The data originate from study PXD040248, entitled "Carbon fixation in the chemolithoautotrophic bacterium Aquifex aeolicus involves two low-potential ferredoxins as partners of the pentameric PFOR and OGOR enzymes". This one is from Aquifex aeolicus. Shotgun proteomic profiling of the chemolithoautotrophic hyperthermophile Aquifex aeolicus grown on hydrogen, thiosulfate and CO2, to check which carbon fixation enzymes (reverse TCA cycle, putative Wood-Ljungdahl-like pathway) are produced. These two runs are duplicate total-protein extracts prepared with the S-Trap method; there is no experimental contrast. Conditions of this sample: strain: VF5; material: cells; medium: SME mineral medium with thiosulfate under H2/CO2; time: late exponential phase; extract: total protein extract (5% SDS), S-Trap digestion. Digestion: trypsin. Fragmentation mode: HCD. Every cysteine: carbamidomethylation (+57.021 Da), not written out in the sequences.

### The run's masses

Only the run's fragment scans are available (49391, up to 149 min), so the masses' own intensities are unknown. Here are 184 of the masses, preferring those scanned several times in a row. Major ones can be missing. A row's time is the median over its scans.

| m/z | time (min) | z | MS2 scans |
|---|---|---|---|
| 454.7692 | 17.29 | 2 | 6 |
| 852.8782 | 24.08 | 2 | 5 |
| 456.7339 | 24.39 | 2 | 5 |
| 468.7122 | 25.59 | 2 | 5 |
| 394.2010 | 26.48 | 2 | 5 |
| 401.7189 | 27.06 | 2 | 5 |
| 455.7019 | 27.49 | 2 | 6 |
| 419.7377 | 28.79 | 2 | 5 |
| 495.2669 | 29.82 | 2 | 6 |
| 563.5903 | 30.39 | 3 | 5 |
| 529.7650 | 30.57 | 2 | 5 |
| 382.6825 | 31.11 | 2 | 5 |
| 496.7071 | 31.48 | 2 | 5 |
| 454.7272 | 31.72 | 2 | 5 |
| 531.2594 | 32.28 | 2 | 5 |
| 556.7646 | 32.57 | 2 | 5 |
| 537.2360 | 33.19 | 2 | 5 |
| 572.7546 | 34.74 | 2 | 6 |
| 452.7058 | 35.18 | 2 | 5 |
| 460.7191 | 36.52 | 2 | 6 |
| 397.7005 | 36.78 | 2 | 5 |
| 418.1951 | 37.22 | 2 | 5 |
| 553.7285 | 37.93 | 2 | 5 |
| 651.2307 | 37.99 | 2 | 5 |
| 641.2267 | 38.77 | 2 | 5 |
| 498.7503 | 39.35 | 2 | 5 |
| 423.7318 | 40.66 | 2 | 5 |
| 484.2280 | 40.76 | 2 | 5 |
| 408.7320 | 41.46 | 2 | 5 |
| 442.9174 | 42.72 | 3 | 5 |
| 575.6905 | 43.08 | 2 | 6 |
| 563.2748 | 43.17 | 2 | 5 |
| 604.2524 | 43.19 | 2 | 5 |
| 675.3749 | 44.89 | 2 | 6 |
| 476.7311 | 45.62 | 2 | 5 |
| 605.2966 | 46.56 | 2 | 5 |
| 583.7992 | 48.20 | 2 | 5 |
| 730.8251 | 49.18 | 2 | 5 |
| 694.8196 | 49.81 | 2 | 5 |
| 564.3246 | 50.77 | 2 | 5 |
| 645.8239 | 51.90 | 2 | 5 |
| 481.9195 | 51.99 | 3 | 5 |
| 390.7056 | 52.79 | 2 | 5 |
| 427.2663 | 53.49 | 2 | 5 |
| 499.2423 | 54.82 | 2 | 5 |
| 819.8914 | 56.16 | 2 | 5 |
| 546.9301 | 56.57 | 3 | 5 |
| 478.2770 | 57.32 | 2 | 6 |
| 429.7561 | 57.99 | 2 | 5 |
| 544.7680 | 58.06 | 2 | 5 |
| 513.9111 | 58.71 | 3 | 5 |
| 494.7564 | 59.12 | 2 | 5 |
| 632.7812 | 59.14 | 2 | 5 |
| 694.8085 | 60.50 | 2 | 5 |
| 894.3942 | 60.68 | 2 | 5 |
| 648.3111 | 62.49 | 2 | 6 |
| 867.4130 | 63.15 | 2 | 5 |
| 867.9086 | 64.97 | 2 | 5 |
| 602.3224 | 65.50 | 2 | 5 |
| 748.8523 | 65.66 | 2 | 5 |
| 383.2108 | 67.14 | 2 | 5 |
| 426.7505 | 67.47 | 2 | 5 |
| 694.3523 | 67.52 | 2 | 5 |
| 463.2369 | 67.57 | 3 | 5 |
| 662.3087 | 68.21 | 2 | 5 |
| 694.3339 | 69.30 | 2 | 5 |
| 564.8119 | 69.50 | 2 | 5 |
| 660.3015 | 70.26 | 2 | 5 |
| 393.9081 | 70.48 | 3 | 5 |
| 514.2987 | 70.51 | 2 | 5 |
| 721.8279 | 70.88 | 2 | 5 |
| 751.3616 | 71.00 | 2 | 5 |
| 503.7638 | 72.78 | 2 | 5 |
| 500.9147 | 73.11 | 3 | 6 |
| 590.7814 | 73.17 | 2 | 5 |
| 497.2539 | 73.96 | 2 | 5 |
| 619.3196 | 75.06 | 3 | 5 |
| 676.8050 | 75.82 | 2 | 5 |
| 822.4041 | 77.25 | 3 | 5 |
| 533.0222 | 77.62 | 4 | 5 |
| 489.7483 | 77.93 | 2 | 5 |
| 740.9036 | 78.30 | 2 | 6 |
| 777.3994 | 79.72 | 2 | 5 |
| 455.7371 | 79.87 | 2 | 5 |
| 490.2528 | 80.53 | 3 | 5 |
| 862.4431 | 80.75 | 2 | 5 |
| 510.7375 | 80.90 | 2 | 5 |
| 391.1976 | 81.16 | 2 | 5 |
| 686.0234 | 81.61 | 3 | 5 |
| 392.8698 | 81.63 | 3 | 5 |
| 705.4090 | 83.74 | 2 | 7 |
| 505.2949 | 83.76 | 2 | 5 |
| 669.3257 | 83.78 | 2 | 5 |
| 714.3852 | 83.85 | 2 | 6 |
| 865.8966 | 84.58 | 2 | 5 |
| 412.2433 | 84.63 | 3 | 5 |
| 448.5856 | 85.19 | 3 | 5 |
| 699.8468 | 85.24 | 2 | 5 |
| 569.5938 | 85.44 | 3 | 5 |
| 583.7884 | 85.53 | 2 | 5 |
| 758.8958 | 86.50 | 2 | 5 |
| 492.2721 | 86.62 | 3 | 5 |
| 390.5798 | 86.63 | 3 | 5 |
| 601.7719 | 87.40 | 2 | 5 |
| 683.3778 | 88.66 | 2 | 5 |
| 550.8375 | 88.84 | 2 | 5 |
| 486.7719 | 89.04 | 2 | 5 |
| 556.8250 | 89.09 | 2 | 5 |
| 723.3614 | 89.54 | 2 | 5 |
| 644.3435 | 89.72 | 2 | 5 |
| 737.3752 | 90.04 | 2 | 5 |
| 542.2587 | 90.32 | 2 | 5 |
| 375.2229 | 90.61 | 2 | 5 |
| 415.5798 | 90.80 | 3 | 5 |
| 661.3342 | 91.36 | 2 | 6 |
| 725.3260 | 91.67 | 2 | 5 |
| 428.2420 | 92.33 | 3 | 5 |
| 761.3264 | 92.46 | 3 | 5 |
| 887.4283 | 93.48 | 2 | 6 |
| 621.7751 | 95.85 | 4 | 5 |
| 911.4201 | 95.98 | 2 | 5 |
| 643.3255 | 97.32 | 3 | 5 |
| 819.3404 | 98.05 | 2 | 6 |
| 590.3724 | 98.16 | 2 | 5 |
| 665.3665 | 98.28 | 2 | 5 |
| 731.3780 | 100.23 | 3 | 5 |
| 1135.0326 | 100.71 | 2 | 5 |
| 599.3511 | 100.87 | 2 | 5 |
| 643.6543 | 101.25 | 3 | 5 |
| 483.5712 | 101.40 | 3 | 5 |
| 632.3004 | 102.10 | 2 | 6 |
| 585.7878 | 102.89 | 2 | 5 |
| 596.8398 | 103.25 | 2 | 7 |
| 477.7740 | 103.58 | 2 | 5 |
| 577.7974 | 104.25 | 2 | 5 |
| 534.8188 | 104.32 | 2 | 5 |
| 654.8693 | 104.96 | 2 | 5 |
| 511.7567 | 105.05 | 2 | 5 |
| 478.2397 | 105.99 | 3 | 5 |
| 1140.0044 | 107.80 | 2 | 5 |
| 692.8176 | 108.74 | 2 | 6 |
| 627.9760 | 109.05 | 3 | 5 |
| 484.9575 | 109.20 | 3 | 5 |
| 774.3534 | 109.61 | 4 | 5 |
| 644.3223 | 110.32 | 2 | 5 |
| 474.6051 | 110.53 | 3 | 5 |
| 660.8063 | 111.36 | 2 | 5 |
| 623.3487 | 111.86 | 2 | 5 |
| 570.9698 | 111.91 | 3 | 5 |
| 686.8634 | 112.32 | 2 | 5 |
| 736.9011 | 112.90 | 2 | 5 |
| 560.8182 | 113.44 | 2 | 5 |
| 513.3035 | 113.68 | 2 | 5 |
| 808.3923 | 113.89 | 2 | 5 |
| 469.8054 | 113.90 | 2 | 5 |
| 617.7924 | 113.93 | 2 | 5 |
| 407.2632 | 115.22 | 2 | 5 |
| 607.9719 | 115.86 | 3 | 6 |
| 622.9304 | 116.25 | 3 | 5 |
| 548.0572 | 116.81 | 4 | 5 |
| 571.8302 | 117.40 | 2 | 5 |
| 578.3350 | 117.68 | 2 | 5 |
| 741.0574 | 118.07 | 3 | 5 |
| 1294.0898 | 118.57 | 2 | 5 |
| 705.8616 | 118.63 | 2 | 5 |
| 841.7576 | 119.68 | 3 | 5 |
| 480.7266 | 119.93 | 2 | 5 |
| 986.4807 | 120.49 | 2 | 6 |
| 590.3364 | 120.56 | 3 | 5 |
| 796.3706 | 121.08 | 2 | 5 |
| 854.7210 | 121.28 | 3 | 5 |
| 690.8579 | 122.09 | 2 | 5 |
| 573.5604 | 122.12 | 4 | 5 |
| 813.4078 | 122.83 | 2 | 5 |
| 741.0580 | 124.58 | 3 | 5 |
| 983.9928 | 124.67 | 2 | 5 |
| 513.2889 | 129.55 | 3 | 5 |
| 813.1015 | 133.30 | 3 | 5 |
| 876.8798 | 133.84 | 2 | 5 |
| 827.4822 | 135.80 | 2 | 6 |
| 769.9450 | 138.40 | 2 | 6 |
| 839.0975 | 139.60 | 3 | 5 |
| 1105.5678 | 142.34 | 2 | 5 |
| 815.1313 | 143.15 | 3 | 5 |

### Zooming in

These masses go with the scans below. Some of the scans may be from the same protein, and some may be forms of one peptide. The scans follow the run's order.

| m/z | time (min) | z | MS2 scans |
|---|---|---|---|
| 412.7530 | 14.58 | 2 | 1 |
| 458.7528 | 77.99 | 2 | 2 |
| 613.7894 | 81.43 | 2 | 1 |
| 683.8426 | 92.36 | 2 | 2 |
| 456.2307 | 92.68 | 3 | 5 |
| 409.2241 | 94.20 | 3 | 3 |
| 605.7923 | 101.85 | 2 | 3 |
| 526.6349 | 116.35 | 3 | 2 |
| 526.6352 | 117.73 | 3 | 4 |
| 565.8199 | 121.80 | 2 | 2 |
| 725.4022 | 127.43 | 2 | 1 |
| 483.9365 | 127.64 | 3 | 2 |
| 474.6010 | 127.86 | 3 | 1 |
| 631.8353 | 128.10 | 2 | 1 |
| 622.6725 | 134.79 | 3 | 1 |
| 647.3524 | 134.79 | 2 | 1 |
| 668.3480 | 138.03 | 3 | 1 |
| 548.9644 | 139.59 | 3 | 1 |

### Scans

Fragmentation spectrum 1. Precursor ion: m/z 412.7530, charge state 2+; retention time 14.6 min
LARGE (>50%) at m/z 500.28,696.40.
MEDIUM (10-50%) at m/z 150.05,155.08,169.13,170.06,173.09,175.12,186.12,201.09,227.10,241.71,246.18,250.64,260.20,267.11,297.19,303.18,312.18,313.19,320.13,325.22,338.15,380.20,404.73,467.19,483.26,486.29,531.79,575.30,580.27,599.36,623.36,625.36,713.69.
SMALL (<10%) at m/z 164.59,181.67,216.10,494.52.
Peak assignments:
175.12,y1
500.28,y4
250.64,y4++
599.36,y5
696.40,y6
325.22,b3
483.26,y4-NH3
Rank 1: KPVPVER
Est. probability: 90%
From: tRNA-specific 2-thiouridylase MnmA (mnmA, O67274)

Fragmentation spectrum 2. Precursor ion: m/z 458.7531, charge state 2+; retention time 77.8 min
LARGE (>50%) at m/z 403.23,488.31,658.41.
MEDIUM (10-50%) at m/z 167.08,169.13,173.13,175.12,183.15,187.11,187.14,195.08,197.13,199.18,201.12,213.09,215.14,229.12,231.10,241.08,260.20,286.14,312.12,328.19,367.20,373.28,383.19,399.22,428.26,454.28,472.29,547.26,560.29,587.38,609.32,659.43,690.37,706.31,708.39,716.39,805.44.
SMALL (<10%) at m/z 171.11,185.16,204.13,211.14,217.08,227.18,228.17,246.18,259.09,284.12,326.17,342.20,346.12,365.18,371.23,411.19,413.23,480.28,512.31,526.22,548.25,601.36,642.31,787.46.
Peak assignments:
260.20,y2
373.28,y3
488.31,y4
587.38,y5
658.41,y6
787.46,y7
259.09,b2
241.08,b2-H2O
312.12,b3-H2O
411.19,b4-H2O
526.22,b5-H2O
231.10,a2
286.14,internal-AVD
328.19,internal-VDL
342.20,internal-DLL
399.22,internal-AVDL
Rank 1: EEAVDLLK
Est. probability: 99%
From: Large ribosomal subunit protein uL1 (rplA, O67759)

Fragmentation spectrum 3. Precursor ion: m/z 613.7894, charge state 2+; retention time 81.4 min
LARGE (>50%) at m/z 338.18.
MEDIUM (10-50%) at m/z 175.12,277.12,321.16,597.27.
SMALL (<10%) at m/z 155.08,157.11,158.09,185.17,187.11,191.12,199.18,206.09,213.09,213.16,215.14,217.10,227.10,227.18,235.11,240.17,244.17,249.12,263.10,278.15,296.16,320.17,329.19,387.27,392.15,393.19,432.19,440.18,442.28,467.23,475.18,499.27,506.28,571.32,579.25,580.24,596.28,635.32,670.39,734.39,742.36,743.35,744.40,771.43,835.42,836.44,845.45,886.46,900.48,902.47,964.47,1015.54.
Peak assignments:
175.12,y1
393.19,y3
506.28,y4
635.32,y5
734.39,y6
964.47,y8
263.10,b2
392.15,b3
157.11,y1-H2O
158.09,y1-NH3
329.19,y3-CH4SO
442.28,y4-CH4SO
571.32,y5-CH4SO
670.39,y6-CH4SO
771.43,y7-CH4SO
900.48,y8-CH4SO
475.18,b4-H2O
235.11,a2
Rank 1: FDETVELAM(ox)R
Est. probability: 99%
From: Large ribosomal subunit protein uL1 (rplA, O67759)

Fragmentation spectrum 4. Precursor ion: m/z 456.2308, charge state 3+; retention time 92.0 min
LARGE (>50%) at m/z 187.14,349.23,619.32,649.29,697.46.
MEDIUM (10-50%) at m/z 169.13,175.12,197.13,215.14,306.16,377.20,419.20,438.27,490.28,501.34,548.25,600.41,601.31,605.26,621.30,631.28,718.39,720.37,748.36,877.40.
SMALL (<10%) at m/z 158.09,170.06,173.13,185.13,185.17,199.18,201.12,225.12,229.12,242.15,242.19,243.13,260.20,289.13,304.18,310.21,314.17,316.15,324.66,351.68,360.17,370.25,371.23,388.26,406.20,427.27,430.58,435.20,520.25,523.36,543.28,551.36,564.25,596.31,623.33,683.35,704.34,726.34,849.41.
Peak assignments:
175.12,y1
306.16,y2
377.20,y3
490.28,y4
619.32,y5
718.39,y6
304.18,b2
419.20,b3
548.25,b4
649.29,b5
748.36,b6
877.40,b7
158.09,y1-NH3
289.13,y2-NH3
360.17,y3-NH3
601.31,y5-H2O
631.28,b5-H2O
316.15,b5-H2O++
520.25,a4
720.37,a6
849.41,a7
173.13,internal-TV-CO
185.13,internal-LA
201.12,internal-TV
215.14,internal-EL-CO
225.12,internal-EL-H2O
229.12,internal-VE
243.13,internal-EL
314.17,internal-ELA
Rank 1: RFDETVELAMR
Est. probability: 99%
From: Large ribosomal subunit protein uL1 (rplA, O67759)

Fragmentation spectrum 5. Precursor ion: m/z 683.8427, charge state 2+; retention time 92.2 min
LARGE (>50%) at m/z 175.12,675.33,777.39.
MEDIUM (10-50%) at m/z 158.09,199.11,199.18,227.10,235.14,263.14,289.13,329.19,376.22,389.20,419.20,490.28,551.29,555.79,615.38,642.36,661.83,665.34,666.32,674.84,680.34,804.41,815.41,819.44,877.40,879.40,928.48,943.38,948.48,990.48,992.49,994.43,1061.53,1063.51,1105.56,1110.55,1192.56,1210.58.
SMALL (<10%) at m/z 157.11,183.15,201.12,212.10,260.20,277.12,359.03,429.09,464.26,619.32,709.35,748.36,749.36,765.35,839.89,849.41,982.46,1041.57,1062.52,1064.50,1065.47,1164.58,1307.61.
Same neutral mass as scan 4, at another charge and at about the same time. The peaks in common include that scan's b3, b6, b7, y1, y4 and y5.
Peak assignments:
175.12,y1
490.28,y4
619.32,y5
819.44,y7
948.48,y8
1063.51,y9
1210.58,y10
419.20,b3
748.36,b6
877.40,b7
990.48,b8
1061.53,b9
1192.56,b10
157.11,y1-H2O
158.09,y1-NH3
289.13,y2-NH3
849.41,a7
674.84,p-H2O++
675.33,p-NH3++
Rank 1: RFDETVELAMR
Est. probability: 99%
From: Large ribosomal subunit protein uL1 (rplA, O67759)

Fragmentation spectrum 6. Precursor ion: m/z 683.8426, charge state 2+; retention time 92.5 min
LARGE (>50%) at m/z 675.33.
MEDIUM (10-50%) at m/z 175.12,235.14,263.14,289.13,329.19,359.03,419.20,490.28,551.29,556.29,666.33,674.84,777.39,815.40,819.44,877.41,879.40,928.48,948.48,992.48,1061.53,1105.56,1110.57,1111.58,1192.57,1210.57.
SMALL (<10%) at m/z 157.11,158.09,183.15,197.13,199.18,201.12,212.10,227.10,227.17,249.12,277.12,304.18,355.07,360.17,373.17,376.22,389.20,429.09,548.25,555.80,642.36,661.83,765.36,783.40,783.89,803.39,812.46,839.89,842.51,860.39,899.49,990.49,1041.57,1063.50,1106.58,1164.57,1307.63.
Same neutral mass as scan 4, at another charge. Shared peaks include scan 4's b2, b3, b4, b7, y1 and y4.
Peak assignments:
175.12,y1
490.28,y4
819.44,y7
948.48,y8
1063.50,y9
1210.57,y10
304.18,b2
419.20,b3
548.25,b4
877.41,b7
990.49,b8
1061.53,b9
1192.57,b10
157.11,y1-H2O
158.09,y1-NH3
289.13,y2-NH3
360.17,y3-NH3
860.39,b7-NH3
1164.57,a10
674.84,p-H2O++
675.33,p-NH3++
201.12,internal-TV
Rank 1: RFDETVELAMR
Est. probability: 99%
From: Large ribosomal subunit protein uL1 (rplA, O67759)

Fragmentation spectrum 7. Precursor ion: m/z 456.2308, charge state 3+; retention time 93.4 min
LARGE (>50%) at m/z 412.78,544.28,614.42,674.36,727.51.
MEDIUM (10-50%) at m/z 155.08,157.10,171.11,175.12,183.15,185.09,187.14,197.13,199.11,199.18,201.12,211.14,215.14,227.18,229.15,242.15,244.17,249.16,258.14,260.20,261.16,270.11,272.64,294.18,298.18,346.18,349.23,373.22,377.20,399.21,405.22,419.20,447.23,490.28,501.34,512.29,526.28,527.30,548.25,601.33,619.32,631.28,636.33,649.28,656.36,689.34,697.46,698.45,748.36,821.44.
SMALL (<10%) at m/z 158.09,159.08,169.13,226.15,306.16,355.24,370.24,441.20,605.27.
Same precursor as scan 4. The peaks in common include scan 4's b4, b5, b6, y1, y2, y3, y4 and y5.
Peak assignments:
175.12,y1
306.16,y2
377.20,y3
490.28,y4
619.32,y5
419.20,b3
548.25,b4
649.28,b5
748.36,b6
158.09,y1-NH3
631.28,b5-H2O
Rank 1: RFDETVELAMR
Est. probability: 99%
From: Large ribosomal subunit protein uL1 (rplA, O67759)

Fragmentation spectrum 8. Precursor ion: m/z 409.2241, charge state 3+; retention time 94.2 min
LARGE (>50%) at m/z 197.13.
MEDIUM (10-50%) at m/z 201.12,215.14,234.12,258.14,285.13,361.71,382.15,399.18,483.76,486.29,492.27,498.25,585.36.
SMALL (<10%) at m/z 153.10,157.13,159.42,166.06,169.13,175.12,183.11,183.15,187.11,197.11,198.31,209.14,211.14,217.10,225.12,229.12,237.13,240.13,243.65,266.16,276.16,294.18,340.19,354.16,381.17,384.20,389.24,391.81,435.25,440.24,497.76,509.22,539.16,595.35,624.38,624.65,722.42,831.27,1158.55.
Peak assignments:
276.16,y2
389.24,y3
486.29,y4
243.65,y4++
585.36,y5
722.42,y6
361.71,y6++
435.25,y7++
492.27,y8++
258.14,y2-H2O
483.76,y8-NH3++
225.12,b2-H2O
215.14,a2
340.19,internal-PLE
384.20,internal-FHV
399.18,internal-NFH
498.25,internal-NFHV
Rank 1: EINFHVPLEK
Est. probability: 99%
From: tRNA-specific 2-thiouridylase MnmA (mnmA, O67274)

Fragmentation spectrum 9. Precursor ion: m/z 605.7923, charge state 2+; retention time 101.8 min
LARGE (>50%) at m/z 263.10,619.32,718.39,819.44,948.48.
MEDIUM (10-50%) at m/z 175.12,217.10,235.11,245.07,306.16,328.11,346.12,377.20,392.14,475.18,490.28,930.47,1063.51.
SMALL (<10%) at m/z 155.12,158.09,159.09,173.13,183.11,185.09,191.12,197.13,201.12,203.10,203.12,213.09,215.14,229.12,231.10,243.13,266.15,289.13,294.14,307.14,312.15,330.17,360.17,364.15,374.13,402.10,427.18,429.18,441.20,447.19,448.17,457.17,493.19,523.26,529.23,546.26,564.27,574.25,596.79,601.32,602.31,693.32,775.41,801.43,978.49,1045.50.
Against scan 3, the neutral mass is about 15.99 Da lighter. Shared peaks include scan 3's b2, b3 and y1. Shifted by that mass: that scan's y3 to 377.20, y4 to 490.28, y5 to 619.32, y6 to 718.39, y8 to 948.48.
Peak assignments:
175.12,y1
306.16,y2
377.20,y3
490.28,y4
619.32,y5
718.39,y6
819.44,y7
948.48,y8
1063.51,y9
263.10,b2
392.14,b3
493.19,b4
158.09,y1-NH3
289.13,y2-NH3
360.17,y3-NH3
601.32,y5-H2O
801.43,y7-H2O
930.47,y8-H2O
1045.50,y9-H2O
523.26,y9-H2O++
374.13,b3-H2O
475.18,b4-H2O
574.25,b5-H2O
235.11,a2
364.15,a3
596.79,p-H2O++
173.13,internal-TV-CO
183.11,internal-TV-H2O
201.12,internal-TV
203.10,internal-ET-CO
213.09,internal-ET-H2O
215.14,internal-EL-CO
229.12,internal-VE
231.10,internal-ET
243.13,internal-EL
245.07,internal-DE
312.15,internal-ETV-H2O
328.11,internal-DET-H2O
330.17,internal-ETV
346.12,internal-DET
Rank 1: FDETVELAMR
Est. probability: 99%
From: Large ribosomal subunit protein uL1 (rplA, O67759)

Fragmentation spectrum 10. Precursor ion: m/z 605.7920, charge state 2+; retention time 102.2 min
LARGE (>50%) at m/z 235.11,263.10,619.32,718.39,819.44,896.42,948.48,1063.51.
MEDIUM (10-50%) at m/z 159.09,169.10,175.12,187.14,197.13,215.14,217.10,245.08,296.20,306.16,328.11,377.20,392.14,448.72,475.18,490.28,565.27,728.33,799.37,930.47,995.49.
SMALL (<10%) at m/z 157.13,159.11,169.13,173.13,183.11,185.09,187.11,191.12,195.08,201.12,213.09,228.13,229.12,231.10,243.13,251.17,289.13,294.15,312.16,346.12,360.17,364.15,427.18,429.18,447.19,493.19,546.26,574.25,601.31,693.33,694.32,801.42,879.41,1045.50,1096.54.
Same precursor as scan 9 and at about the same time. Recurring here: scan 9's y2, y3, y4, y5, y6, y7, y8 and y9.
Peak assignments:
175.12,y1
306.16,y2
377.20,y3
490.28,y4
619.32,y5
718.39,y6
819.44,y7
948.48,y8
1063.51,y9
263.10,b2
392.14,b3
493.19,b4
289.13,y2-NH3
360.17,y3-NH3
601.31,y5-H2O
801.42,y7-H2O
930.47,y8-H2O
1045.50,y9-H2O
475.18,b4-H2O
574.25,b5-H2O
235.11,a2
364.15,a3
173.13,internal-TV-CO
183.11,internal-TV-H2O
201.12,internal-TV
213.09,internal-ET-H2O
215.14,internal-EL-CO
229.12,internal-VE
231.10,internal-ET
243.13,internal-EL
245.08,internal-DE
328.11,internal-DET-H2O
346.12,internal-DET
Rank 1: FDETVELAMR
Est. probability: 99%
From: Large ribosomal subunit protein uL1 (rplA, O67759)

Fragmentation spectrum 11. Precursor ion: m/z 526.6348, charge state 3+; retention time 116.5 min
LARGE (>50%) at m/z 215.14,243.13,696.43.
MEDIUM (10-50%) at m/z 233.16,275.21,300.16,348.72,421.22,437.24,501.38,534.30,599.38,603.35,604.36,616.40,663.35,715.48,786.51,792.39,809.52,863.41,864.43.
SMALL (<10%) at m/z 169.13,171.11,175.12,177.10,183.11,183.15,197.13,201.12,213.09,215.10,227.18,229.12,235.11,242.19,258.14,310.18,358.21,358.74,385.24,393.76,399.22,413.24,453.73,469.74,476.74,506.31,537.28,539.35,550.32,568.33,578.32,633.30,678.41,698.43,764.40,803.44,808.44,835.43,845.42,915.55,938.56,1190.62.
Peak assignments:
275.21,y2
501.38,y4
616.40,y5
715.48,y6
786.51,y7
393.76,y7++
915.55,y8
421.22,b3
534.30,b4
663.35,b5
792.39,b6
1190.62,b10
599.38,y5-NH3
385.24,y7-NH3++
845.42,b7-H2O
506.31,a4
300.16,internal-EAV
399.22,internal-AVDL
Rank 1: RYTLEEAVDLLKK
Est. probability: 99%
From: Large ribosomal subunit protein uL1 (rplA, O67759)

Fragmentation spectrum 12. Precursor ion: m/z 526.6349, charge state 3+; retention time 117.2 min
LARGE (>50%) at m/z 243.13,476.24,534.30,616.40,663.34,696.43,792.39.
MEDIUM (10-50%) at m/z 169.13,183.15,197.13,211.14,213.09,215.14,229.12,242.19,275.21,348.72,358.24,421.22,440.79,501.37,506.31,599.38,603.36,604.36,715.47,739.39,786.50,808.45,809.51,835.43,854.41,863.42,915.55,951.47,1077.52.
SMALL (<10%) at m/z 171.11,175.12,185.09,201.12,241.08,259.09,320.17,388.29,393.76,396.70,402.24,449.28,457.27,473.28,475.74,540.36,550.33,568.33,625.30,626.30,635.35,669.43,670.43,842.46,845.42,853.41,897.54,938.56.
Same precursor as scan 11. Shared peaks include that scan's b6, y2, y4, y5, y6, y7, y7++ and y8.
Peak assignments:
275.21,y2
388.29,y3
501.37,y4
616.40,y5
715.47,y6
358.24,y6++
786.50,y7
393.76,y7++
915.55,y8
320.17,b2
421.22,b3
534.30,b4
663.34,b5
792.39,b6
396.70,b6++
863.42,b7
1077.52,b9
599.38,y5-NH3
897.54,y8-H2O
449.28,y8-H2O++
845.42,b7-H2O
506.31,a4
635.35,a5
835.43,a7
171.11,internal-AV
197.13,internal-TL-H2O
201.12,internal-DL-CO
215.14,internal-TL
229.12,internal-DL
241.08,internal-EE-H2O
242.19,internal-LK
243.13,internal-LE
259.09,internal-EE
Rank 1: RYTLEEAVDLLKK
Est. probability: 99%
From: Large ribosomal subunit protein uL1 (rplA, O67759)

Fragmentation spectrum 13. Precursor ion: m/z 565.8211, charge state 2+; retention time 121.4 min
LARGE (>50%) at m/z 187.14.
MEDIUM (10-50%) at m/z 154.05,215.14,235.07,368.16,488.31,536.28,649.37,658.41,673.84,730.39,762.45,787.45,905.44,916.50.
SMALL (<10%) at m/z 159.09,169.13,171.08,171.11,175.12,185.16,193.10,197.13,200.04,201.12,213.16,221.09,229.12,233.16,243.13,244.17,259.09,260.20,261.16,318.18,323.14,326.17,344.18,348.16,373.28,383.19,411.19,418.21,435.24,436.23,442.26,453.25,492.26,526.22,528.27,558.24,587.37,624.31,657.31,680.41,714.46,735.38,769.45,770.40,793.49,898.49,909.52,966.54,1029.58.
Relative to scan 2, the neutral mass is about 214.14 Da heavier. The peaks in common include that scan's y2, y3, y4, y5, y6 and y7.
Peak assignments:
260.20,y2
373.28,y3
488.31,y4
587.37,y5
658.41,y6
787.45,y7
916.50,y8
1029.58,y9
215.14,b2
344.18,b3
769.45,y7-H2O
898.49,y8-H2O
197.13,b2-H2O
326.17,b3-H2O
187.14,a2
171.11,internal-AV
201.12,internal-DL-CO
229.12,internal-DL
243.13,internal-LE
259.09,internal-EE
Rank 1: TLEEAVDLLK
Est. probability: 99%
From: Large ribosomal subunit protein uL1 (rplA, O67759)

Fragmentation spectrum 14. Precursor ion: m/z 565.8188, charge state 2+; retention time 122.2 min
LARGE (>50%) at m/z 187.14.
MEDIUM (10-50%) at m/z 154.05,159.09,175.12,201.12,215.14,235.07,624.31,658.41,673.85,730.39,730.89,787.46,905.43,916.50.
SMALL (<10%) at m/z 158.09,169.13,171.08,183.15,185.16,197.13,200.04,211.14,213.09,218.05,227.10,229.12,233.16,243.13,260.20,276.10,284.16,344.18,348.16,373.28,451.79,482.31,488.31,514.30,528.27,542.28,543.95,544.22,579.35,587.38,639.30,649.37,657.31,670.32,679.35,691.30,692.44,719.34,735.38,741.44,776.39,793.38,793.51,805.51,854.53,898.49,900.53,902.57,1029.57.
Same precursor as scan 13. Recurring here: that scan's y2, y3, y4, y5, y6, y7, y8 and y9.
Peak assignments:
260.20,y2
373.28,y3
488.31,y4
587.38,y5
658.41,y6
787.46,y7
916.50,y8
1029.57,y9
215.14,b2
344.18,b3
898.49,y8-H2O
197.13,b2-H2O
187.14,a2
201.12,internal-DL-CO
229.12,internal-DL
243.13,internal-LE
Rank 1: TLEEAVDLLK
Est. probability: 99%
From: Large ribosomal subunit protein uL1 (rplA, O67759)

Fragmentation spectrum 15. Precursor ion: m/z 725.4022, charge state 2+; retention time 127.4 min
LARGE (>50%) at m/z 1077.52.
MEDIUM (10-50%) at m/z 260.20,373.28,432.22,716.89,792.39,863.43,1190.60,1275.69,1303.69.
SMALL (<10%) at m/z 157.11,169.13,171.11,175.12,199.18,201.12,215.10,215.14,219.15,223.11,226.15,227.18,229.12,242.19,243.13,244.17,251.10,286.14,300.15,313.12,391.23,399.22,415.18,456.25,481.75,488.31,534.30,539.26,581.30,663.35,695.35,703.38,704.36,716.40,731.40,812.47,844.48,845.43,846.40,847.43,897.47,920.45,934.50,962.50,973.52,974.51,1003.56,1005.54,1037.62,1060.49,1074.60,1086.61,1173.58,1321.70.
Compared with scan 11, this peptide measures about 128.09 Da lighter. Shared peaks include scan 11's b4, b5, b6 and b10. Moved by the same mass: that scan's y4 to 373.28 (y3 here), y5 to 488.31 (y4 here).
Peak assignments:
260.20,y2
373.28,y3
488.31,y4
534.30,b4
663.35,b5
792.39,b6
863.43,b7
432.22,b7++
962.50,b8
481.75,b8++
1077.52,b9
539.26,b9++
1190.60,b10
1303.69,b11
242.19,y2-H2O
1275.69,y11-H2O
846.40,b7-NH3
1060.49,b9-NH3
1173.58,b10-NH3
934.50,a8
716.40,p-H2O++
716.89,p-NH3++
171.11,internal-AV
199.18,internal-LL-CO
201.12,internal-DL-CO
215.10,internal-VD
215.14,internal-TL
227.18,internal-LL
229.12,internal-DL
243.13,internal-LE
286.14,internal-AVD
300.15,internal-EAV
415.18,internal-EAVD
Rank 1: RYTLEEAVDLLK
Est. probability: 99%
From: Large ribosomal subunit protein uL1 (rplA, O67759)

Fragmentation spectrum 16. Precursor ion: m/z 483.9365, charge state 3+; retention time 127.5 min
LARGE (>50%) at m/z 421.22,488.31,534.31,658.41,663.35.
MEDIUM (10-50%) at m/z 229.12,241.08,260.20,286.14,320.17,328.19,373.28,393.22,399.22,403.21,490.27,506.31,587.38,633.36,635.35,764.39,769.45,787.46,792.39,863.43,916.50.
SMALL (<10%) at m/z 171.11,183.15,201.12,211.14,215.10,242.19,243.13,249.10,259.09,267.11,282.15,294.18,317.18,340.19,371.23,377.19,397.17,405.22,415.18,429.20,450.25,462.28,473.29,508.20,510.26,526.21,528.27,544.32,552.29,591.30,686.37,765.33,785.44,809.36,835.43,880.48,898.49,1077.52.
Same neutral mass as scan 15, at another charge and at about the same time. Recurring here: scan 15's b4, b5, b6, b7, b9, y2, y3 and y4.
Peak assignments:
260.20,y2
373.28,y3
488.31,y4
587.38,y5
658.41,y6
787.46,y7
916.50,y8
320.17,b2
421.22,b3
534.31,b4
663.35,b5
792.39,b6
863.43,b7
1077.52,b9
242.19,y2-H2O
769.45,y7-H2O
898.49,y8-H2O
403.21,b3-H2O
393.22,a3
506.31,a4
635.35,a5
764.39,a6
835.43,a7
171.11,internal-AV
201.12,internal-DL-CO
215.10,internal-VD
229.12,internal-DL
241.08,internal-EE-H2O
243.13,internal-LE
259.09,internal-EE
286.14,internal-AVD
328.19,internal-VDL
399.22,internal-AVDL
415.18,internal-EAVD
429.20,internal-EEAV
Rank 1: RYTLEEAVDLLK
Est. probability: 99%
From: Large ribosomal subunit protein uL1 (rplA, O67759)

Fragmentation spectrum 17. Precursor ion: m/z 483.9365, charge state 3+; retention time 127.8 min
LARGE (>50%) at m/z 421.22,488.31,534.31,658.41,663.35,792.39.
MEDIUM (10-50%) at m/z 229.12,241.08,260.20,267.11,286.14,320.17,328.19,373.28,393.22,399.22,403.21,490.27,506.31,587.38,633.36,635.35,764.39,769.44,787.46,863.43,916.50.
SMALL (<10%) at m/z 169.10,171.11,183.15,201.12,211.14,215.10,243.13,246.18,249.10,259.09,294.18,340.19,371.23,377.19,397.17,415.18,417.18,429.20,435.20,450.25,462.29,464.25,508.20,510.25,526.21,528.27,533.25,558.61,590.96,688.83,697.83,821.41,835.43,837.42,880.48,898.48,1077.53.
Same precursor as scan 16 and at about the same time. The peaks in common include that scan's b9, y2, y3, y4, y5, y6, y7 and y8.
Peak assignments:
260.20,y2
373.28,y3
488.31,y4
587.38,y5
658.41,y6
787.46,y7
916.50,y8
320.17,b2
421.22,b3
534.31,b4
663.35,b5
792.39,b6
863.43,b7
1077.53,b9
769.44,y7-H2O
898.48,y8-H2O
403.21,b3-H2O
393.22,a3
506.31,a4
635.35,a5
764.39,a6
835.43,a7
171.11,internal-AV
201.12,internal-DL-CO
215.10,internal-VD
229.12,internal-DL
241.08,internal-EE-H2O
243.13,internal-LE
259.09,internal-EE
286.14,internal-AVD
328.19,internal-VDL
399.22,internal-AVDL
415.18,internal-EAVD
429.20,internal-EEAV
Rank 1: RYTLEEAVDLLK
Est. probability: 99%
From: Large ribosomal subunit protein uL1 (rplA, O67759)

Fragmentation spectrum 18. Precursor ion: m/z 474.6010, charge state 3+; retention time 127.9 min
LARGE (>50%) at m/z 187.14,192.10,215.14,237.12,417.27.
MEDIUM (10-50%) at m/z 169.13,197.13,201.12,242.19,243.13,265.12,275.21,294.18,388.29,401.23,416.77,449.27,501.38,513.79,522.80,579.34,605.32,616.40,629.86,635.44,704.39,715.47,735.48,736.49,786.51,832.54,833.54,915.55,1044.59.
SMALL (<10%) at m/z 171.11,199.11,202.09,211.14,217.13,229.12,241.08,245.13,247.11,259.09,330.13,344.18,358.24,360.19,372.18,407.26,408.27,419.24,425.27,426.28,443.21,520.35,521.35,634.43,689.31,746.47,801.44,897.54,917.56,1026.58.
Against scan 11, the neutral mass is about 156.10 Da lighter. Shared peaks include that scan's y2, y4, y5, y6, y7 and y8. Moved by the same mass: that scan's b3 to 265.12 (b2 here).
Peak assignments:
275.21,y2
388.29,y3
501.38,y4
616.40,y5
715.47,y6
358.24,y6++
786.51,y7
915.55,y8
1044.59,y9
522.80,y9++
579.34,y10++
629.86,y11++
265.12,b2
897.54,y8-H2O
449.27,y8-H2O++
1026.58,y9-H2O
513.79,y9-H2O++
247.11,b2-H2O
360.19,b3-H2O
689.31,b6-H2O
237.12,a2
330.13,internal-EEA
344.18,internal-TLE
372.18,internal-LEE
443.21,internal-LEEA
Rank 1: YTLEEAVDLLKK
Est. probability: 99%
From: Large ribosomal subunit protein uL1 (rplA, O67759)

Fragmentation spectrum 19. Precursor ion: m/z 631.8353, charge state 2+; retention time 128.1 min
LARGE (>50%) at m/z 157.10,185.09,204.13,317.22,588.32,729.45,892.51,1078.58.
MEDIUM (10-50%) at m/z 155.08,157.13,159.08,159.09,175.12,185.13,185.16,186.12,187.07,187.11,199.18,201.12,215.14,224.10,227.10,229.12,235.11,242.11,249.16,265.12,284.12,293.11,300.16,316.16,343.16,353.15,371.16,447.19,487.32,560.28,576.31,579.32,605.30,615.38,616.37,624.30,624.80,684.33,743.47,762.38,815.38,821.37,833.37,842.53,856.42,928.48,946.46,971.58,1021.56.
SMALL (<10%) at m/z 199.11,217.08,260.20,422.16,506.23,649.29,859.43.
Peak assignments:
204.13,y2
317.22,y3
487.32,y5
616.37,y6
729.45,y7
892.51,y8
1021.56,y9
1078.58,y10
588.32,y11++
185.09,b2
242.11,b3
371.16,b4
833.37,b8
946.46,b9
186.12,y2-H2O
187.11,y2-NH3
579.32,y11-H2O++
224.10,b3-H2O
353.15,b4-H2O
157.10,a2
343.16,a4
155.08,internal-PG
159.08,internal-GE-CO
187.07,internal-GE
265.12,internal-EY-CO
284.12,internal-PGE
293.11,internal-EY
300.16,internal-LEG
447.19,internal-PGEY
Rank 1: SPGEYLEGILGK
Est. probability: 99%
From: tRNA-specific 2-thiouridylase MnmA (mnmA, O67274)

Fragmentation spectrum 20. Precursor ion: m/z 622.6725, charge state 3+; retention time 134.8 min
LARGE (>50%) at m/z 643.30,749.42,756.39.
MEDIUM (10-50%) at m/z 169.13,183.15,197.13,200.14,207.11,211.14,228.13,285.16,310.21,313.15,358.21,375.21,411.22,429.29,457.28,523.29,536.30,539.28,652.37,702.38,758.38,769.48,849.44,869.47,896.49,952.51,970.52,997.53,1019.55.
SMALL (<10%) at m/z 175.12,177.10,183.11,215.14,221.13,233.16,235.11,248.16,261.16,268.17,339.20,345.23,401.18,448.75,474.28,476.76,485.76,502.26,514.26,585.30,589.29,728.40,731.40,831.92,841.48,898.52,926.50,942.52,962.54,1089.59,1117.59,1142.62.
Peak assignments:
248.16,y2
411.22,y3
539.28,y5
652.37,y6
749.42,y7
375.21,y7++
896.49,y8
448.75,y8++
997.53,y9
401.18,b3
514.26,b4
643.30,b5
756.39,b6
869.47,b7
970.52,b8
485.76,b8++
1117.59,b9
728.40,b13++
731.40,y7-H2O
313.15,b5-H2O++
952.51,b8-H2O
476.76,b8-H2O++
841.48,a7
942.52,a8
1089.59,a9
183.15,internal-PL-CO
197.13,internal-LT-H2O
207.11,internal-AY-CO
211.14,internal-PL
215.14,internal-LT
235.11,internal-AY
268.17,internal-PLG
339.20,internal-PLGA
358.21,internal-FPL
502.26,internal-PLGAY
Rank 1: REDLELLTFPLGAYTK
Est. probability: 99%
From: tRNA-specific 2-thiouridylase MnmA (mnmA, O67274)

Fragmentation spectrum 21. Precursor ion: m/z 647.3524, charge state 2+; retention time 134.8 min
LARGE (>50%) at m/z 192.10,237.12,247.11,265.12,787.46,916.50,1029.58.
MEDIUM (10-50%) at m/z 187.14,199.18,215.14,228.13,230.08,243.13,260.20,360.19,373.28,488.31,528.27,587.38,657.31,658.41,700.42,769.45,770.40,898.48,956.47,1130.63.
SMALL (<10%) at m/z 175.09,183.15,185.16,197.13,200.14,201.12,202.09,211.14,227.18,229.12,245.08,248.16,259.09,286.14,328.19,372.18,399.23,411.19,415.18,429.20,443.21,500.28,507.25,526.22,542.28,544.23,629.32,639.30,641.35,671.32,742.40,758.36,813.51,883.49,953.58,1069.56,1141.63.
Against scan 18, the neutral mass is about 128.09 Da lighter. The peaks in common include that scan's b2. Shifted by that mass: scan 18's y3 to 260.20 (y2 here), y4 to 373.28 (y3 here), y5 to 488.31 (y4 here), y6 to 587.38 (y5 here), y7 to 658.41 (y6 here).
Peak assignments:
260.20,y2
373.28,y3
488.31,y4
587.38,y5
658.41,y6
787.46,y7
916.50,y8
1029.58,y9
1130.63,y10
265.12,b2
507.25,b4
769.45,y7-H2O
898.48,y8-H2O
247.11,b2-H2O
360.19,b3-H2O
237.12,a2
187.14,internal-TL-CO
197.13,internal-TL-H2O
199.18,internal-LL-CO
201.12,internal-DL-CO
215.14,internal-TL
227.18,internal-LL
229.12,internal-DL
243.13,internal-LE
259.09,internal-EE
286.14,internal-AVD
328.19,internal-VDL
372.18,internal-LEE
399.23,internal-AVDL
415.18,internal-EAVD
429.20,internal-EEAV
443.21,internal-LEEA
Rank 1: YTLEEAVDLLK
Est. probability: 99%
From: Large ribosomal subunit protein uL1 (rplA, O67759)

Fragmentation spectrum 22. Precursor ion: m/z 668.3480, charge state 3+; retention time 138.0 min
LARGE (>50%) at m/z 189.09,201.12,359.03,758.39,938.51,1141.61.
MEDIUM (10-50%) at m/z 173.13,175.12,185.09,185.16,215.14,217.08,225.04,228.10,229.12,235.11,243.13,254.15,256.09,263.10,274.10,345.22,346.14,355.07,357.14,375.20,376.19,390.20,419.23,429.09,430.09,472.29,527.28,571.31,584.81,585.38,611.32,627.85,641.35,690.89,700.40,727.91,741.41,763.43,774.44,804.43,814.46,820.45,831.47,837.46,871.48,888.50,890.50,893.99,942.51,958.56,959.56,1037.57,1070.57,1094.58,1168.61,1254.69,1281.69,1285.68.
Peak assignments:
175.12,y1
472.29,y4
700.40,y6
837.46,y7
419.23,y7++
938.51,y8
1037.57,y9
1168.61,y10
584.81,y10++
1281.69,y11
641.35,y11++
690.89,y12++
741.41,y13++
820.45,y15++
893.99,y16++
217.08,b2
346.14,b3-H2O
189.09,a2
Rank 1: DTFGTTVIMVTHDLPSLR
Est. probability: 99%
From: ABC transporter (abcT10, O67490)

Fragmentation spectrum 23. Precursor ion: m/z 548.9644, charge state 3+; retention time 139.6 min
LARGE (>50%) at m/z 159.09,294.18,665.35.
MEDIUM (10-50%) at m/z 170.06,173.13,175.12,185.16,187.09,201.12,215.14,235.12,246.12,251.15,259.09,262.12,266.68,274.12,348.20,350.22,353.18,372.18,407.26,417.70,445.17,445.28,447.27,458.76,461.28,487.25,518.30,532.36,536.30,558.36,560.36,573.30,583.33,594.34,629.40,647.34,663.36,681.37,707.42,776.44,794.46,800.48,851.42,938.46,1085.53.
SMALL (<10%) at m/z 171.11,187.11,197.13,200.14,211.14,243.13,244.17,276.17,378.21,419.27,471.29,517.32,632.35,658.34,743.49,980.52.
Peak assignments:
294.18,y2
407.26,y3
536.30,y4
665.35,y5
851.42,y6
938.46,y7
1085.53,y8
211.14,b2
348.20,b3
461.28,b4
560.36,b5
707.42,b6
794.46,b7
980.52,b8
276.17,y2-H2O
518.30,y4-H2O
647.34,y5-H2O
417.70,y6-NH3++
776.44,b7-H2O
532.36,a5
215.14,internal-EI-CO
235.12,internal-PH
243.13,internal-EI
246.12,internal-SW-CO
251.15,internal-HL
259.09,internal-EE
274.12,internal-SW
350.22,internal-HLV
372.18,internal-EEI
445.17,internal-WEE
447.27,internal-PHLV
594.34,internal-PHLVF
159.09,immonium W
Rank 1: IPHLVFSWEEIFK
Est. probability: 99%
From: tRNA-specific 2-thiouridylase MnmA (mnmA, O67274)

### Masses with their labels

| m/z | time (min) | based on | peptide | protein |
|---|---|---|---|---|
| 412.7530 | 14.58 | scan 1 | KPVPVER | mnmA |
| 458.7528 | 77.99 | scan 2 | EEAVDLLK | rplA |
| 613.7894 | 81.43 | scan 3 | FDETVELAM(ox)R | rplA |
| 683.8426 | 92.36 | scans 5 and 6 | RFDETVELAMR | rplA |
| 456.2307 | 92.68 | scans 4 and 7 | RFDETVELAMR | rplA |
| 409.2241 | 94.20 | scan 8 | EINFHVPLEK | mnmA |
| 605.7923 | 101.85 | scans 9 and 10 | FDETVELAMR | rplA |
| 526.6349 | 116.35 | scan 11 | RYTLEEAVDLLKK | rplA |
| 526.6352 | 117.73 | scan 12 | RYTLEEAVDLLKK | rplA |
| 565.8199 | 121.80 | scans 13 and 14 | TLEEAVDLLK | rplA |
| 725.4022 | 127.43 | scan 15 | RYTLEEAVDLLK | rplA |
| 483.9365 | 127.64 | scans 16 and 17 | RYTLEEAVDLLK | rplA |
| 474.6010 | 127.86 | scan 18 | YTLEEAVDLLKK | rplA |
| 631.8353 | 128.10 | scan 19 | SPGEYLEGILGK | mnmA |
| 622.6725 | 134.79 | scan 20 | REDLELLTFPLGAYTK | mnmA |
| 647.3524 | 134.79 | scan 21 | YTLEEAVDLLK | rplA |
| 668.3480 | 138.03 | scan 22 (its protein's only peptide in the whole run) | DTFGTTVIMVTHDLPSLR | abcT10 (rests on one peptide) |
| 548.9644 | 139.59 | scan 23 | IPHLVFSWEEIFK | mnmA |

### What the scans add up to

- Scans 1, 8, 19, 20 and 23: 5 peptides of tRNA-specific 2-thiouridylase MnmA (mnmA, O67274). These scans cover residues 67-79, 161-176, 206-217, 284-293 and 306-312 of its 356 residues.
- Scans 2, 3, 4, 5, 6, 7, 9, 10, 11, 12, 13, 14, 15, 16, 17, 18 and 21: 8 peptides of Large ribosomal subunit protein uL1 (rplA, O67759). These scans cover residues 20-32 and 40-50 of its 242 residues.